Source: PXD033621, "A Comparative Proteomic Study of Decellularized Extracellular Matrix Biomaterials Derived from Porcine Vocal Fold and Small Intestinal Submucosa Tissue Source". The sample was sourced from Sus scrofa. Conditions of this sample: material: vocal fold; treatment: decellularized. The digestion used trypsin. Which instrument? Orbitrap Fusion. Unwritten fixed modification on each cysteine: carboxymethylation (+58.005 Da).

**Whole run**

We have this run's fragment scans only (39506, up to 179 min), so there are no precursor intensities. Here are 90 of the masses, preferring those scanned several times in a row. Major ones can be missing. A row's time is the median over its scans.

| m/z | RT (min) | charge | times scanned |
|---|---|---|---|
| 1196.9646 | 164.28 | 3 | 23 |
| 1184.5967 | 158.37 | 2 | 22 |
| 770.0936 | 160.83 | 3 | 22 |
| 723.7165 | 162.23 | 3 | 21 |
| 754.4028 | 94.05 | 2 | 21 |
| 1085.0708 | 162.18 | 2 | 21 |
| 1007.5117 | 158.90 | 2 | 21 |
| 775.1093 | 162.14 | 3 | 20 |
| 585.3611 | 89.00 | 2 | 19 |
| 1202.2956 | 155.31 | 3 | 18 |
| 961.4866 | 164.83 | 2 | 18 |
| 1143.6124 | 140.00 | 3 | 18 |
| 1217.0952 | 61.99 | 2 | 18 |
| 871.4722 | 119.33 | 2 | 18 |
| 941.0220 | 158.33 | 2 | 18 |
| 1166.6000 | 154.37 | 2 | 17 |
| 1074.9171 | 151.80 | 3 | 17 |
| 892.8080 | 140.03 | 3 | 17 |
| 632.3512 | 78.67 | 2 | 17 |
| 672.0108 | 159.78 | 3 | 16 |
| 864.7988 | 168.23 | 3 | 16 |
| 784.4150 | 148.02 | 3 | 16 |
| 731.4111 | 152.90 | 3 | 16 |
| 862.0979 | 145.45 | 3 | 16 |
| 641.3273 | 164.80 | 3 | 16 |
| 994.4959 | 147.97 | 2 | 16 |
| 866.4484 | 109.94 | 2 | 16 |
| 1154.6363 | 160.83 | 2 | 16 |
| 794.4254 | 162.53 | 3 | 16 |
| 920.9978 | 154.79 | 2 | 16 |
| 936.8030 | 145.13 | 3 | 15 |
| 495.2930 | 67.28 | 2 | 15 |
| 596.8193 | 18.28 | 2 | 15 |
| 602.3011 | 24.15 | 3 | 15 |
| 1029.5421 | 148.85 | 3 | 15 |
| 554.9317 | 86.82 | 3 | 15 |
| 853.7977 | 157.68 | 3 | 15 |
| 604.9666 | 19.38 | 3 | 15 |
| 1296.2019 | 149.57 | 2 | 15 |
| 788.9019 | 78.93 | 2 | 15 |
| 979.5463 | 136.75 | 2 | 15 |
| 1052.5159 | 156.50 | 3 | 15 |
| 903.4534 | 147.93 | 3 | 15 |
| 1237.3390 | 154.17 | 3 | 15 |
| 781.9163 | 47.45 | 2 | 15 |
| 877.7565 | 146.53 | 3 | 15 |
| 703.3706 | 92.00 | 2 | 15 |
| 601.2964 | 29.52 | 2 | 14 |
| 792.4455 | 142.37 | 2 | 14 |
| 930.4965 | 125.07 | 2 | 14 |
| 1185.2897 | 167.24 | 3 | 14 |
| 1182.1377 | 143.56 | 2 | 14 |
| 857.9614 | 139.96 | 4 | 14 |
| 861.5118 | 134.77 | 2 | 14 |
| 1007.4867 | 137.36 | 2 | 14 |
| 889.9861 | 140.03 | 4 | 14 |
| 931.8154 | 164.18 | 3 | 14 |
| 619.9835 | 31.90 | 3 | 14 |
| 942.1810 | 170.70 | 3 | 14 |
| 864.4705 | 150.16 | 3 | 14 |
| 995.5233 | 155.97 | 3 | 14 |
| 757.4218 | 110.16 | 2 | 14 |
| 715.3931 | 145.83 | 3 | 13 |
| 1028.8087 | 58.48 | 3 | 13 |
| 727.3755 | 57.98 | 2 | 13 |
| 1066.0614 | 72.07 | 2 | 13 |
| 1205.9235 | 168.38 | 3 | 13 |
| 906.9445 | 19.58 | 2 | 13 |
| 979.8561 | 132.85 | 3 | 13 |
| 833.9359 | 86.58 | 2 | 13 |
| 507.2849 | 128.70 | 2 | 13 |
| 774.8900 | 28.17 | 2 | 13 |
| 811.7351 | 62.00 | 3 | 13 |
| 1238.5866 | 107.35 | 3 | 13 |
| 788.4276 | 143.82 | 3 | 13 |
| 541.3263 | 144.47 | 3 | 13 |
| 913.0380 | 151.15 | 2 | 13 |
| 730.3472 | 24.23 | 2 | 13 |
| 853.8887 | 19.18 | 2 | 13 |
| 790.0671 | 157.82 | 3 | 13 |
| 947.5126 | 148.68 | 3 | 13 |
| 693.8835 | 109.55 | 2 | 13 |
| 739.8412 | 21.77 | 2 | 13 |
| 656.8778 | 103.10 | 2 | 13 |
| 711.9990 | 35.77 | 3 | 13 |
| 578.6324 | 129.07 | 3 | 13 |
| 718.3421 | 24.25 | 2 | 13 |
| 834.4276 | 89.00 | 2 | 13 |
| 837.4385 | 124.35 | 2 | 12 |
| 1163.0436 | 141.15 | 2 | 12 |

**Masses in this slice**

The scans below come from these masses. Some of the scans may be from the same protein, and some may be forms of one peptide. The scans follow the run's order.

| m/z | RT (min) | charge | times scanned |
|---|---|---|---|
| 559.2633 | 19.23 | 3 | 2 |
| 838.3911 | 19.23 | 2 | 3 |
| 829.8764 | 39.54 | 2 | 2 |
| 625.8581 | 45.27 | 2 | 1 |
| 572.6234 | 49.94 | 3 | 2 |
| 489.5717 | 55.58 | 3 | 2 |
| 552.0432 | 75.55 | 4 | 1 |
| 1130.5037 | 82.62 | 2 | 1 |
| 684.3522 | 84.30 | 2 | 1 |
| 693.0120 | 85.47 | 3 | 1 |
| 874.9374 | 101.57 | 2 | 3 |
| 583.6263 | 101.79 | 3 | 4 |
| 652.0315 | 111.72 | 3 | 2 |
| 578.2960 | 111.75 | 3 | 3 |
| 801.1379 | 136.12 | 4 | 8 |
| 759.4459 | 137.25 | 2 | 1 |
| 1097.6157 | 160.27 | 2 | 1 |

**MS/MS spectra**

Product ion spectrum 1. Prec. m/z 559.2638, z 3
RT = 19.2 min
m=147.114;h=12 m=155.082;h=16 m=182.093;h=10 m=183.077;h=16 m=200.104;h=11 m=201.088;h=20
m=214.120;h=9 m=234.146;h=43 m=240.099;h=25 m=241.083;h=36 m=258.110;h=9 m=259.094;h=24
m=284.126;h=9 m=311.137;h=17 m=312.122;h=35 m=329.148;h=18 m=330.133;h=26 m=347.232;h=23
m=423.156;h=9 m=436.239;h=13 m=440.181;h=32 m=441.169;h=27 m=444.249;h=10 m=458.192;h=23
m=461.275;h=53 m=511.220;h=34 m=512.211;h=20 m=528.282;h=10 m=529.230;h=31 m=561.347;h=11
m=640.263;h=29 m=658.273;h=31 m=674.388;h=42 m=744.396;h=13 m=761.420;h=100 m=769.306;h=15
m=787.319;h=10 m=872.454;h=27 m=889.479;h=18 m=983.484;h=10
Identified fragments: 147.114: y1+; 182.093: b2-H2O+; 183.077: b2-NH3+; 200.104: b2+; 201.088: int. AE; 214.120: int. NV; 234.146: y2+; 240.099: int. EQ-H2O; 241.083: int. EE-H2O; 258.110: int. EQ; 259.094: int. EE; 311.137: b3-H2O+; 312.122: b3-NH3+; 329.148: b3+; 330.133: int. AEE; 347.232: y3+; 436.239: y8-H2O++; 440.181: b4-H2O+; 441.169: b4-NH3+; 444.249: y4-NH3+; 458.192: b4+; 461.275: y4+; 511.220: b5-H2O+; 529.230: b5+; 640.263: b6-H2O+; 658.273: b6+; 674.388: y6+; 744.396: y7-NH3+; 761.420: y7+; 769.306: b7-H2O+; 787.319: b7+; 872.454: y8-NH3+; 889.479: y8+
Possible peptides: {"QAEEAEEQSNVNLSK": "99%"}

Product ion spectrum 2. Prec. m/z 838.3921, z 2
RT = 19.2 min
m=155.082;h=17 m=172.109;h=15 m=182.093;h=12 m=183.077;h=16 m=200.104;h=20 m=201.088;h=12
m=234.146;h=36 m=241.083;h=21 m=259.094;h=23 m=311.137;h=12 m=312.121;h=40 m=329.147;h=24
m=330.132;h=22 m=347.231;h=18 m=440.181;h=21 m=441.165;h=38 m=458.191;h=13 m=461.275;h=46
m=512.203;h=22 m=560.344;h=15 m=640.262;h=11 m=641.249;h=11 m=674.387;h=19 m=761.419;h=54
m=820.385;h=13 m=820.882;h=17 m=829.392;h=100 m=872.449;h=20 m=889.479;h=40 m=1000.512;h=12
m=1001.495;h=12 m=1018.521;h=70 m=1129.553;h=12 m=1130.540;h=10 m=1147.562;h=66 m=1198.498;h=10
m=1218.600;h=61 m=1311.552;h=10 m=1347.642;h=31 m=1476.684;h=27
The same neutral mass as scan 1, at another charge and at about the same time. The peaks in common include that scan's b3+, b4+, y2+, y3+, y4+, y6+, y7+ and y8+.
Identified fragments: 172.109: a2+; 182.093: b2-H2O+; 183.077: b2-NH3+; 200.104: b2+; 201.088: int. AE; 234.146: y2+; 241.083: int. EE-H2O; 259.094: int. EE; 311.137: b3-H2O+; 312.121: b3-NH3+; 329.147: b3+; 330.132: int. AEE; 347.231: y3+; 440.181: b4-H2O+; 441.165: b4-NH3+; 458.191: b4+; 461.275: y4+; 512.203: b5-NH3+; 560.344: y5+; 640.262: b6-H2O+; 641.249: b6-NH3+; 674.387: y6+; 761.419: y7+; 829.392: p-H2O++; 872.449: y8-NH3+; 889.479: y8+; 1000.512: y9-H2O+; 1001.495: y9-NH3+; 1018.521: y9+; 1129.553: y10-H2O+; 1130.540: y10-NH3+; 1147.562: y10+; 1198.498: b11-NH3+; 1218.600: y11+; 1311.552: b12-H2O+; 1347.642: y12+; 1476.684: y13+
Possible peptides: {"QAEEAEEQSNVNLSK": "99%"}

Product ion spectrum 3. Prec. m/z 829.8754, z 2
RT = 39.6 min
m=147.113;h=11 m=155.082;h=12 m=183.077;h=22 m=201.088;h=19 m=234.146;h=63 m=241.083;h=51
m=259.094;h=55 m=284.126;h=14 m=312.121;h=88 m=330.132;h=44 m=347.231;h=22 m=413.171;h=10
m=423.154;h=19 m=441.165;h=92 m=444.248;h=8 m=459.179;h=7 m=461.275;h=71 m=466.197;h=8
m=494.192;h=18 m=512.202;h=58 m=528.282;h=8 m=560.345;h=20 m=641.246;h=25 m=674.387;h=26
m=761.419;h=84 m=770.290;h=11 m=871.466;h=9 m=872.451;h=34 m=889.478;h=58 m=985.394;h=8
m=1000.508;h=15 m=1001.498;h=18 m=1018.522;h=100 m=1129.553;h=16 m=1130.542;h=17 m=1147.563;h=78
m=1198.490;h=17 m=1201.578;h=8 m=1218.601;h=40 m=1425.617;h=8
Against scan 1, the neutral mass is about 17.03 Da lighter. The peaks in common include scan 1's y1+, y2+, y3+, y4+, y6+, y7+ and y8+. Moved by the same mass: that scan's b2+ to 183.077, b3+ to 312.121, b4+ to 441.165, b5+ to 512.202, b6+ to 641.246.
Identified fragments: 147.113: y1+; 155.082: a2+; 183.077: b2+; 201.088: int. AE; 234.146: y2+; 241.083: int. EE-H2O; 259.094: int. EE; 284.126: a3+; 312.121: b3+; 330.132: int. AEE; 347.231: y3+; 413.171: a4+; 423.154: b4-H2O+; 441.165: b4+; 444.248: y4-NH3+; 461.275: y4+; 494.192: b5-H2O+; 512.202: b5+; 560.345: y5+; 641.246: b6+; 674.387: y6+; 761.419: y7+; 770.290: b7+; 871.466: y8-H2O+; 872.451: y8-NH3+; 889.478: y8+; 1000.508: y9-H2O+; 1001.498: y9-NH3+; 1018.522: y9+; 1129.553: y10-H2O+; 1130.542: y10-NH3+; 1147.563: y10+; 1198.490: b11+; 1201.578: y11-NH3+; 1218.601: y11+; 1425.617: b13+
Possible peptides: {"(-17.03)-QAEEAEEQSNVNLSK": "99%"}

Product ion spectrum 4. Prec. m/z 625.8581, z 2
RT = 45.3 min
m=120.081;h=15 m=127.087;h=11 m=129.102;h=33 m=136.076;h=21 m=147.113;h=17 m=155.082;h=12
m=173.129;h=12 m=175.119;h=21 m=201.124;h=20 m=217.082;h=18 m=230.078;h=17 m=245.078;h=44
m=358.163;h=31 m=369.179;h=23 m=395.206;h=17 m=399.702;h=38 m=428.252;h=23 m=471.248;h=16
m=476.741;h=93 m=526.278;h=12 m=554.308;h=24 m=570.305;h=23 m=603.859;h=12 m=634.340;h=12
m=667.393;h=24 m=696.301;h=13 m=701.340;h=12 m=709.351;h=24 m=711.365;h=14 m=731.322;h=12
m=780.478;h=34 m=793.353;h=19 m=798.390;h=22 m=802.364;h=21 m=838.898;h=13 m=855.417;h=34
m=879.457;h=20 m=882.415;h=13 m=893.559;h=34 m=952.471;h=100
Identified fragments: 129.102: y1-H2O+; 147.113: y1+; 201.124: y2-NH3+; 217.082: a2+; 245.078: b2+; 358.163: b3+; 471.248: b4+; 554.308: y5+; 667.393: y6+; 780.478: y7+; 893.559: y8+
Possible peptides: {"DEILLLHQAAK": "99%"}

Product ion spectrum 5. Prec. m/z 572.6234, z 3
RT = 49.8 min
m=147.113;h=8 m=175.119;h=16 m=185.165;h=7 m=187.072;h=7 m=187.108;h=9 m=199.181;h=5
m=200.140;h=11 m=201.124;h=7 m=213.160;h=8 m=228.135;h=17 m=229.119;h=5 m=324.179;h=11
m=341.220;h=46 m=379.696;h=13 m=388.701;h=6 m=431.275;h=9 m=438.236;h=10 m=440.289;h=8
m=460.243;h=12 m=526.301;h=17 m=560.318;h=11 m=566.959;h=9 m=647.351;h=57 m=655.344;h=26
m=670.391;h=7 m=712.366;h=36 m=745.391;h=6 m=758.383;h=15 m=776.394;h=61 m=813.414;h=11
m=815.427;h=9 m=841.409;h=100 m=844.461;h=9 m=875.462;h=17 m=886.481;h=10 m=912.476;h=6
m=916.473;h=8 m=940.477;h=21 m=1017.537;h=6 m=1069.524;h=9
Identified fragments: 175.119: y1+; 187.072: int. EG; 201.124: int. EV-CO; 229.119: int. EV; 324.179: y5++; 379.696: y6-H2O++; 388.701: y6++; 431.275: y3+; 438.236: y7++; 526.301: b4+; 560.318: y4+; 647.351: y5+; 655.344: b5+; 712.366: b6+; 758.383: y6-H2O+; 776.394: y6+; 813.414: a7+; 841.409: b7+; 875.462: y7+; 940.477: b8+; 1069.524: b9+
Possible peptides: {"(+27.99)-VRELEGEVESEQKR": "80%"}

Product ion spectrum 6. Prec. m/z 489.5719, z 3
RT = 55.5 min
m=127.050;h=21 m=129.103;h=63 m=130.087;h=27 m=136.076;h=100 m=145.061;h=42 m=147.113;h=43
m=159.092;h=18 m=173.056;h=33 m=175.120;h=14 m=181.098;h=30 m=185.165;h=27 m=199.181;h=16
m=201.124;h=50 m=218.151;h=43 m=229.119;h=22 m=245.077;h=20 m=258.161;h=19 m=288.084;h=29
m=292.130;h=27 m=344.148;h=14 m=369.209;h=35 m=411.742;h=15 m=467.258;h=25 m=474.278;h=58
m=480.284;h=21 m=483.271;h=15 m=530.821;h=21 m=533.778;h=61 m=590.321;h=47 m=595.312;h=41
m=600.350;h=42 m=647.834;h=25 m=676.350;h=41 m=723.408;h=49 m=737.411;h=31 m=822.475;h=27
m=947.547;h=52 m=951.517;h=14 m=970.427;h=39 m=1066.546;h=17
Identified fragments: 129.103: y1-H2O+; 130.087: y1-NH3+; 136.076: imm. Y; 147.113: y1+; 288.084: b3+; 533.778: y10++; 590.321: y11++; 676.350: y13++; 1066.546: y10+
Possible peptides: {"DDGLYVSLDASPSK": "40%", "DGGKNGFMVSVPMK": "5%"}

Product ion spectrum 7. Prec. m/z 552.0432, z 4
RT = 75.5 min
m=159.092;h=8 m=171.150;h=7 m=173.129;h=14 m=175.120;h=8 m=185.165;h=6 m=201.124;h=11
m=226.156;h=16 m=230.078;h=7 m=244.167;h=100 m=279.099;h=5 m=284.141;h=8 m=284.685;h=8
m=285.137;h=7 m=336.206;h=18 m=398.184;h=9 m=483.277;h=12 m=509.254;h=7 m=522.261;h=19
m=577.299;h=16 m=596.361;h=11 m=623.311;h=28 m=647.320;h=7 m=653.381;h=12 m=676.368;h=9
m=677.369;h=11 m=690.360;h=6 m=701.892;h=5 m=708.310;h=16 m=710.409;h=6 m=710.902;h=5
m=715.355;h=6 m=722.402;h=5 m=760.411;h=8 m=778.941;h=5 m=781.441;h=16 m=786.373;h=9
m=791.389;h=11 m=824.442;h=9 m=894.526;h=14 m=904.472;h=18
Identified fragments: 159.092: imm. W; 171.150: a2+; 226.156: y2-H2O+; 244.167: y2+; 279.099: int. YD; 284.141: int. PW; 285.137: int. HF; 336.206: b3+; 398.184: int. PWN; 483.277: b4+; 522.261: y4+; 596.361: b5+; 623.311: y5+; 647.320: y10-H2O++; 653.381: b6+; 701.892: b12-NH3++; 710.409: b12++; 781.441: b7+; 786.373: y6+; 894.526: b8+
Possible peptides: {"VVHFLGQIKPWNYTYDPK": "99%"}

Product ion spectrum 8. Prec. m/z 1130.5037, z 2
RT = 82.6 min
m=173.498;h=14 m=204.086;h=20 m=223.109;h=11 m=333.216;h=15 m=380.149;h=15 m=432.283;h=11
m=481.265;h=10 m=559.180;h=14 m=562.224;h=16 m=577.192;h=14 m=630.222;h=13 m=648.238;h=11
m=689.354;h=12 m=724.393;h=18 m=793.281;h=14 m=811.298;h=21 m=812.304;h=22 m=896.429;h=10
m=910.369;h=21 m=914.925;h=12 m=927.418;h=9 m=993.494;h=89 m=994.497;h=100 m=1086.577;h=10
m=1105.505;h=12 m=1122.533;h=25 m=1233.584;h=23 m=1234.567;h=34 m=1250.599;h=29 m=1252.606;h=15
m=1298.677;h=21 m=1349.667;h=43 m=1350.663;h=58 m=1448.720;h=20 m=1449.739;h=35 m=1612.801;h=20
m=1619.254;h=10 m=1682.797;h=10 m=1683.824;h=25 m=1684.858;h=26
Identified fragments: 333.216: y3+; 432.283: y4+; 559.180: b6-H2O+; 577.192: b6+; 630.222: b7-H2O+; 648.238: b7+; 724.393: y6+; 793.281: b8-H2O+; 811.298: b8+; 812.304: b8+ M+1; 896.429: y8+; 910.369: b9+; 993.494: y9+; 994.497: y9+ M+1; 1105.505: y10-NH3+; 1122.533: y10+; 1233.584: y11-NH3+; 1250.599: y11+; 1349.667: y12+; 1350.663: y12+ M+1; 1448.720: y13+
Possible peptides: {"DGSCGVAYVVQEPGDYEVSVK selected as M+1": "20%", "DGSCGVAYVVQ(+0.98)EPGDYEVSVK": "20%"}

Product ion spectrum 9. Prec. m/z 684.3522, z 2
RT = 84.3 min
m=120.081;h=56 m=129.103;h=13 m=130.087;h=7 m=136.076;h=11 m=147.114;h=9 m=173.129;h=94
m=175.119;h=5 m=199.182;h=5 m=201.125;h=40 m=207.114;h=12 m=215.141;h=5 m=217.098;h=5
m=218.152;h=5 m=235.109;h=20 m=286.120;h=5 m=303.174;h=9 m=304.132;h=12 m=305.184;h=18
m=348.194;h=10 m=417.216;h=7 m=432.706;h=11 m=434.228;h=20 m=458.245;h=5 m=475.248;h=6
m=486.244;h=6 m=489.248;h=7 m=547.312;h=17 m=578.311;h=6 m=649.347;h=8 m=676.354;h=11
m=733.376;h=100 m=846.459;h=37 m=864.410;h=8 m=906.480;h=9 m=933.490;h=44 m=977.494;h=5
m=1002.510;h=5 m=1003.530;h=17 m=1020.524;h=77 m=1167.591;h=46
Identified fragments: 120.081: imm. F; 129.103: y1-H2O+; 130.087: y1-NH3+; 147.114: y1+; 173.129: a2+; 201.125: b2+; 207.114: int. FS-CO; 217.098: int. FS-H2O; 218.152: y2+; 235.109: int. FS; 305.184: y3+; 348.194: b3+; 417.216: b4-H2O+; 434.228: y4+; 458.245: y9-H2O++; 547.312: y5+; 676.354: y6+; 733.376: y7+; 846.459: y8+; 933.490: y9+; 1002.510: y10-H2O+; 1020.524: y10+; 1167.591: y11+
Possible peptides: {"SLFSSIGEIESAK": "90%"}

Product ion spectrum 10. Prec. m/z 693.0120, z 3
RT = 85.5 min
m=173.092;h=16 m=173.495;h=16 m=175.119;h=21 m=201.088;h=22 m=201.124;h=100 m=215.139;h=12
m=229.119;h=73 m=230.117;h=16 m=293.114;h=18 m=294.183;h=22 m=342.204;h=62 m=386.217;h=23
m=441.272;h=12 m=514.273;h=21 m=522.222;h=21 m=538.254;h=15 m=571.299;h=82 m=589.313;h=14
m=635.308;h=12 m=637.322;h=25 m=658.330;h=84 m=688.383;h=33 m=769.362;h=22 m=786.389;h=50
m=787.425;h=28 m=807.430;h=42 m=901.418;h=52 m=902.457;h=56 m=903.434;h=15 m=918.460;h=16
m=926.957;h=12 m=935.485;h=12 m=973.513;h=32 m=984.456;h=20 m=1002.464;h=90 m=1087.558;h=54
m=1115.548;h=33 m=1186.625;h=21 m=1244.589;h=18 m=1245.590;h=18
Identified fragments: 175.119: y1+; 201.124: a2+; 215.139: int. IT; 229.119: b2+; 230.117: int. TGA; 293.114: int. YE; 342.204: b3+; 386.217: y4+; 441.272: b4+; 514.273: y6+; 571.299: y7+; 658.330: y8+; 769.362: y9-NH3+; 786.389: y9+; 901.418: y10+; 984.456: y11-H2O+; 1002.464: y11+; 1115.548: y12+; 1244.589: y13+; 1245.590: y13+ M+1
Possible peptides: {"DLLVTGAYEITDQSGGAGGPR": "99%"}

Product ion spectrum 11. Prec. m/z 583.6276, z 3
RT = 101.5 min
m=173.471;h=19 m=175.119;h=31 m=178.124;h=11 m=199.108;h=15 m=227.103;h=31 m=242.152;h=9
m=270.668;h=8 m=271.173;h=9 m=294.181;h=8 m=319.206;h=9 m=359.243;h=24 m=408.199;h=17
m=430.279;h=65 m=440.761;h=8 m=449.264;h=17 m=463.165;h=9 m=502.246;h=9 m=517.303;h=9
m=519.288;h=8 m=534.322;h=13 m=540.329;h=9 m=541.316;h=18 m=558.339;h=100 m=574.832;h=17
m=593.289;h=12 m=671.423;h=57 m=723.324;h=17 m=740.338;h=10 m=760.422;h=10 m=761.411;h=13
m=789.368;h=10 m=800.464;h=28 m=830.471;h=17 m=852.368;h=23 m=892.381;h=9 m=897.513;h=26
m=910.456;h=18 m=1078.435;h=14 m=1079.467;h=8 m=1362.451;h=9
Identified fragments: 175.119: y1+; 199.108: int. EP-CO; 227.103: int. EP; 242.152: int. IQ; 271.173: y2-NH3+; 359.243: y3+; 408.199: b3+; 430.279: y4+; 449.264: y8++; 463.165: int. M(+15.99)WE; 541.316: y5-NH3+; 558.339: y5+; 671.423: y6+; 723.324: b5+; 800.464: y7+; 852.368: b6+; 897.513: y8+
Possible peptides: {"LFM(+15.99)WEEPEIQAALR": "99%"}

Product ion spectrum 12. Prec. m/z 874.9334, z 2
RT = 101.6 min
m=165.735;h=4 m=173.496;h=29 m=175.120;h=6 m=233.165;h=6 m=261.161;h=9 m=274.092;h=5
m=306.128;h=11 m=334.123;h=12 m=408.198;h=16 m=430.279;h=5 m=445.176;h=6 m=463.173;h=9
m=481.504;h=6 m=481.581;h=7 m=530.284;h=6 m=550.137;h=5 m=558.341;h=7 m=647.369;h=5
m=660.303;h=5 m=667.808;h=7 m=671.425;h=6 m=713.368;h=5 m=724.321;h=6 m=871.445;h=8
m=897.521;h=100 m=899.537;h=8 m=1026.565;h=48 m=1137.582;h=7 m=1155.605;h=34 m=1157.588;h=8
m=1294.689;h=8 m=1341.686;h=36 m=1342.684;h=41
Same neutral mass as scan 11, in a different charge state and at about the same time. Shared peaks include scan 11's b3+, y1+, y4+, y5+, y6+ and y8+.
Identified fragments: 175.120: y1+; 233.165: a2+; 261.161: b2+; 306.128: int. M(+15.99)W-CO; 334.123: int. M(+15.99)W; 408.198: b3+; 430.279: y4+; 445.176: int. WEE; 558.341: y5+; 671.425: y6+; 897.521: y8+; 1026.565: y9+; 1155.605: y10+; 1341.686: y11+; 1342.684: y11+ M+1
Possible peptides: {"LFM(+15.99)WEEPEIQAALR": "99%"}

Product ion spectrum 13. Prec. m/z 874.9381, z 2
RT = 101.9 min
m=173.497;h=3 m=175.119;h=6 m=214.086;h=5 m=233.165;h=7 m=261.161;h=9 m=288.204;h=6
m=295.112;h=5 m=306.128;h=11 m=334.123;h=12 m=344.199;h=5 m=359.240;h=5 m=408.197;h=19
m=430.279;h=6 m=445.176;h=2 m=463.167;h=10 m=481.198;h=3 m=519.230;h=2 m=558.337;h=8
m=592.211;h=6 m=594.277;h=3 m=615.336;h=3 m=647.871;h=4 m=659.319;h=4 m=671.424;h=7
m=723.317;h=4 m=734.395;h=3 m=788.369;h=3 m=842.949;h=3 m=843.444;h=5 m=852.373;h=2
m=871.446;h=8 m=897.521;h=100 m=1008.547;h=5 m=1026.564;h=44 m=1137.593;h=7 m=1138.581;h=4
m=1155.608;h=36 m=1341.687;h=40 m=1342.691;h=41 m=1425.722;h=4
The same neutral mass as scan 11, in a different charge state and at about the same time. The peaks in common include scan 11's b5+, b6+, y1+, y3+, y4+, y5+, y6+ and y8+.
Identified fragments: 175.119: y1+; 233.165: a2+; 261.161: b2+; 288.204: y2+; 295.112: int. FM(+15.99); 306.128: int. M(+15.99)W-CO; 334.123: int. M(+15.99)W; 344.199: b3-CH4SO+; 359.240: y3+; 408.197: b3+; 430.279: y4+; 445.176: int. WEE; 463.167: int. M(+15.99)WE; 558.337: y5+; 592.211: int. M(+15.99)WEE; 594.277: b4+; 659.319: b5-CH4SO+; 671.424: y6+; 723.317: b5+; 788.369: b6-CH4SO+; 852.373: b6+; 897.521: y8+; 1008.547: y9-H2O+; 1026.564: y9+; 1137.593: y10-H2O+; 1138.581: y10-NH3+; 1155.608: y10+; 1341.687: y11+; 1342.691: y11+ M+1
Possible peptides: {"LFM(+15.99)WEEPEIQAALR": "99%"}

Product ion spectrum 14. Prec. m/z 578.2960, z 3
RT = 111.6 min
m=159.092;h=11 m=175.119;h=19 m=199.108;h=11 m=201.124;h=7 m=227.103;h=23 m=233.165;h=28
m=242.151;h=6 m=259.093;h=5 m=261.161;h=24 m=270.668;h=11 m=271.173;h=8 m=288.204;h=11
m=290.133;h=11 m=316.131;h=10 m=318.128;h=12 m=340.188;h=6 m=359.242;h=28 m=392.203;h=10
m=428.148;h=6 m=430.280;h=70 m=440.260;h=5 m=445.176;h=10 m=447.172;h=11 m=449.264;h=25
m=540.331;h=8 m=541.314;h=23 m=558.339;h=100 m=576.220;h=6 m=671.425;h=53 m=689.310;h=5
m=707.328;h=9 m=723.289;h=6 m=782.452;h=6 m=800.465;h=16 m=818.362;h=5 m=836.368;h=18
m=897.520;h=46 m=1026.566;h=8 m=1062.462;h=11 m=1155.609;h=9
Against scan 12, this peptide measures about 15.99 Da lighter. Recurring here: scan 12's b2+, y1+, y4+, y5+, y6+, y8+, y9+ and y10+. Shifted by that mass: that scan's b3+ to 392.203.
Identified fragments: 159.092: imm. W; 175.119: y1+; 199.108: int. EP-CO; 227.103: int. EP; 233.165: a2+; 242.151: int. IQ; 259.093: int. EE; 261.161: b2+; 288.204: y2+; 290.133: int. MW-CO; 316.131: int. WE; 318.128: int. MW; 340.188: int. PEI; 359.242: y3+; 392.203: b3+; 430.280: y4+; 440.260: y8-H2O++; 445.176: int. WEE; 447.172: int. MWE; 449.264: y8++; 541.314: y5-NH3+; 558.339: y5+; 576.220: int. MWEE; 671.425: y6+; 689.310: b5-H2O+; 707.328: b5+; 782.452: y7-H2O+; 800.465: y7+; 818.362: b6-H2O+; 836.368: b6+; 897.520: y8+; 1026.566: y9+; 1062.462: b8+; 1155.609: y10+
Possible peptides: {"LFMWEEPEIQAALR": "99%"}

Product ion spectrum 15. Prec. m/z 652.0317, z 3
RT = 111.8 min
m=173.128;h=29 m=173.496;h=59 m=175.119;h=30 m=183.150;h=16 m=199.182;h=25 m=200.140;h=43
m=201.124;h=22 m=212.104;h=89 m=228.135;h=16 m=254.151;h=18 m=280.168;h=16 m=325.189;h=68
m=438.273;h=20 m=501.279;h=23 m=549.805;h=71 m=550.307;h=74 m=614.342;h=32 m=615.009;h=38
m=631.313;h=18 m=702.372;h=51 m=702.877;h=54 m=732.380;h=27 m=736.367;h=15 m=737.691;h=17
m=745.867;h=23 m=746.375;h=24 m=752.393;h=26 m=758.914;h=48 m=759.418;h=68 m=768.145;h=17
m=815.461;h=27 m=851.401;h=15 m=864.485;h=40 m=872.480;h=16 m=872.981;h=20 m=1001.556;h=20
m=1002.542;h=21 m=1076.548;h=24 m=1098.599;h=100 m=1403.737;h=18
Identified fragments: 183.150: a2+; 325.189: b3+; 438.273: b4+; 501.279: y8++; 549.805: y9++; 550.307: y9++ M+1; 614.342: y10-H2O++; 702.372: y12++; 702.877: y12++ M+1; 758.914: y13++; 759.418: y13++ M+1; 815.461: y14++; 864.485: y7+; 872.480: y15++; 872.981: y15++ M+1; 1001.556: y8+; 1098.599: y9+; 1403.737: y12+
Possible peptides: {"IPNILSAFPHLQEFTVK": "90%"}

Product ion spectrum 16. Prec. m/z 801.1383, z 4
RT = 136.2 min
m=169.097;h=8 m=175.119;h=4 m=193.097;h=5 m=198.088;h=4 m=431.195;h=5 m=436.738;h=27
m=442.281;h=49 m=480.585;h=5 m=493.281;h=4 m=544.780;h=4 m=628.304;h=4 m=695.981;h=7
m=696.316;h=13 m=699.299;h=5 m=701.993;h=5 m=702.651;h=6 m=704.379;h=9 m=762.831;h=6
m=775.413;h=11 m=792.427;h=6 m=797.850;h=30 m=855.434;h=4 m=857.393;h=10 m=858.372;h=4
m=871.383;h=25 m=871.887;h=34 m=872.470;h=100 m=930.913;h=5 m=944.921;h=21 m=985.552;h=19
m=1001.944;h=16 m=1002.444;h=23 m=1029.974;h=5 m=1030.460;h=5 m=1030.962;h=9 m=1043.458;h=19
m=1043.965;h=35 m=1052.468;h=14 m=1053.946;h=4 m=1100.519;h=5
Identified fragments: 169.097: int. PA; 175.119: y1+; 193.097: a2+; 431.195: int. PAFD; 436.738: y8++; 442.281: y4+; 493.281: y9++; 704.379: y6+; 775.413: y7+; 797.850: b15++; 871.383: b16++; 871.887: b16++ M+1; 872.470: y8+; 944.921: b17++; 985.552: y9+; 1001.944: b18++; 1002.444: b18++ M+1; 1043.458: b19-H2O++; 1043.965: b19-H2O++ M+1; 1052.468: b19++
Possible peptides: {"GYLEDEHAAAHAEEAFFNTILPAFDPAVR": "90%"}

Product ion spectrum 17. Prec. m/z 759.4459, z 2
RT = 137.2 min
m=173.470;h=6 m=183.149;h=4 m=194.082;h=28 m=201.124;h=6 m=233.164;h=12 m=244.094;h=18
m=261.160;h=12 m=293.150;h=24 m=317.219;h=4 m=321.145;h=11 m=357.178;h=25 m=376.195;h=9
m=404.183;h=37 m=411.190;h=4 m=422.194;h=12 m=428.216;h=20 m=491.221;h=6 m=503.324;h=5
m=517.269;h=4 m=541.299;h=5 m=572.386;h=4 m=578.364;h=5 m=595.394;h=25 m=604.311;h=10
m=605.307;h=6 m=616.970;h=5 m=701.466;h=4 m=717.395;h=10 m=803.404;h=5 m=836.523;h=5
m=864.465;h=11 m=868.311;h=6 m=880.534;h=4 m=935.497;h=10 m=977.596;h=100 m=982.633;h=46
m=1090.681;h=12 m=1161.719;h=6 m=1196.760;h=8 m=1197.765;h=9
Identified fragments: 244.094: b2+; 357.178: b3+; 411.190: b4-NH3+; 428.216: b4+; 541.299: b5+; 578.364: y5-NH3+; 595.394: y5+; 977.596: y8+; 1090.681: y9+; 1161.719: y10+
Possible peptides: {"DQLALPWVPPLLR": "99%"}

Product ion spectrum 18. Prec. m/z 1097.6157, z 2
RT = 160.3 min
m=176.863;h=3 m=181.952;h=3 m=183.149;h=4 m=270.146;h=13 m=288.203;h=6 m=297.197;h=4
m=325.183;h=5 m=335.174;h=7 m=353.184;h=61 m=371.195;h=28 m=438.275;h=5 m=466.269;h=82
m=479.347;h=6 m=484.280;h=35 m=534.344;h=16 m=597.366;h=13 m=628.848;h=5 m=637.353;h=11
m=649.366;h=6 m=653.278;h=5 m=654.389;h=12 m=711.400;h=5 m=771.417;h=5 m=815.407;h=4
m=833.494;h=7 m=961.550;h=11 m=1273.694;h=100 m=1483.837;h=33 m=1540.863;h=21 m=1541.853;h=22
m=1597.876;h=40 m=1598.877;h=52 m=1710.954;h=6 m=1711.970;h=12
Identified fragments: 288.203: y2+; 371.195: int. GALE; 466.269: b5-H2O+; 484.280: b5+; 597.366: b6+; 654.389: b7+; 711.400: b8+; 961.550: b10+; 1483.837: y14+; 1540.863: y15+; 1597.876: y16+; 1598.877: y16+ M+1; 1710.954: y17+; 1711.970: y17+ M+1
Possible peptides: {"GELLALGGHLKGALEAYAAALR": "90%"}

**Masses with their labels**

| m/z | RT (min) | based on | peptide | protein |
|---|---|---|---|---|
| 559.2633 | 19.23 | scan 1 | QAEEAEEQSNVNLSK | MYH1 (or a close relative) |
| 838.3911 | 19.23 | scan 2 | QAEEAEEQSNVNLSK | MYH1 (or a close relative) |
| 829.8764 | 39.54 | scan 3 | (-17.03)-QAEEAEEQSNVNLSK | MYH1 (or a close relative) |
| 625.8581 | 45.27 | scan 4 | DEILLLHQAAK | SLMAP |
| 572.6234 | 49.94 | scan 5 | (+27.99)-VRELEGEVESEQKR (uncertain) | MYH1 (or a close relative), if the peptide is right |
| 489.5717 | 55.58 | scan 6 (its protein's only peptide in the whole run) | DDGLYVSLDASPSK (only a guess) | Tripartite motif-containing protein 43-like (A0A8D1J298), if the peptide is right (rests on one peptide) |
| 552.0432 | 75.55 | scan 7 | VVHFLGQIKPWNYTYDPK | glycogenin glucosyltransferase (A0A480PWJ1) |
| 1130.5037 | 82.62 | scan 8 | DGSCGVAYVVQEPGDYEVSVK selected as M+1 (only a guess) | Filamin-A isoform 2 (A0A286ZNR2), if the peptide is right |
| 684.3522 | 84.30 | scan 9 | SLFSSIGEIESAK | ELAVL1 |
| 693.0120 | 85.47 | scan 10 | DLLVTGAYEITDQSGGAGGPR | GOLD domain-containing protein (A0A8D1F049) |
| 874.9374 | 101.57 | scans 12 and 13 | LFM(+15.99)WEEPEIQAALR | APOBEC2 |
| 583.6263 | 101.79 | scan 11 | LFM(+15.99)WEEPEIQAALR | APOBEC2 |
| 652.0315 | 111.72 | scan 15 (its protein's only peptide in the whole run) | IPNILSAFPHLQEFTVK | GSTA4 (rests on one peptide) |
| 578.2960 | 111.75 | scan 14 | LFMWEEPEIQAALR | APOBEC2 |
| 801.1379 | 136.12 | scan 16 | GYLEDEHAAAHAEEAFFNTILPAFDPAVR | APOBEC2 |
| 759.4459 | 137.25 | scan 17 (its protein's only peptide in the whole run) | DQLALPWVPPLLR | CCDC22 (rests on one peptide) |
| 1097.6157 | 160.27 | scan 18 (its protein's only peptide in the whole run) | GELLALGGHLKGALEAYAAALR | LONRF1 (rests on one peptide) |

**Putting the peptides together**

- Scans 11, 12, 13, 14 and 16: 2 peptides of mRNA(cytosine(6666)) deaminase (APOBEC2, A0A8D0XF77). These scans cover residues 88-116 and 154-167 of its 224 residues.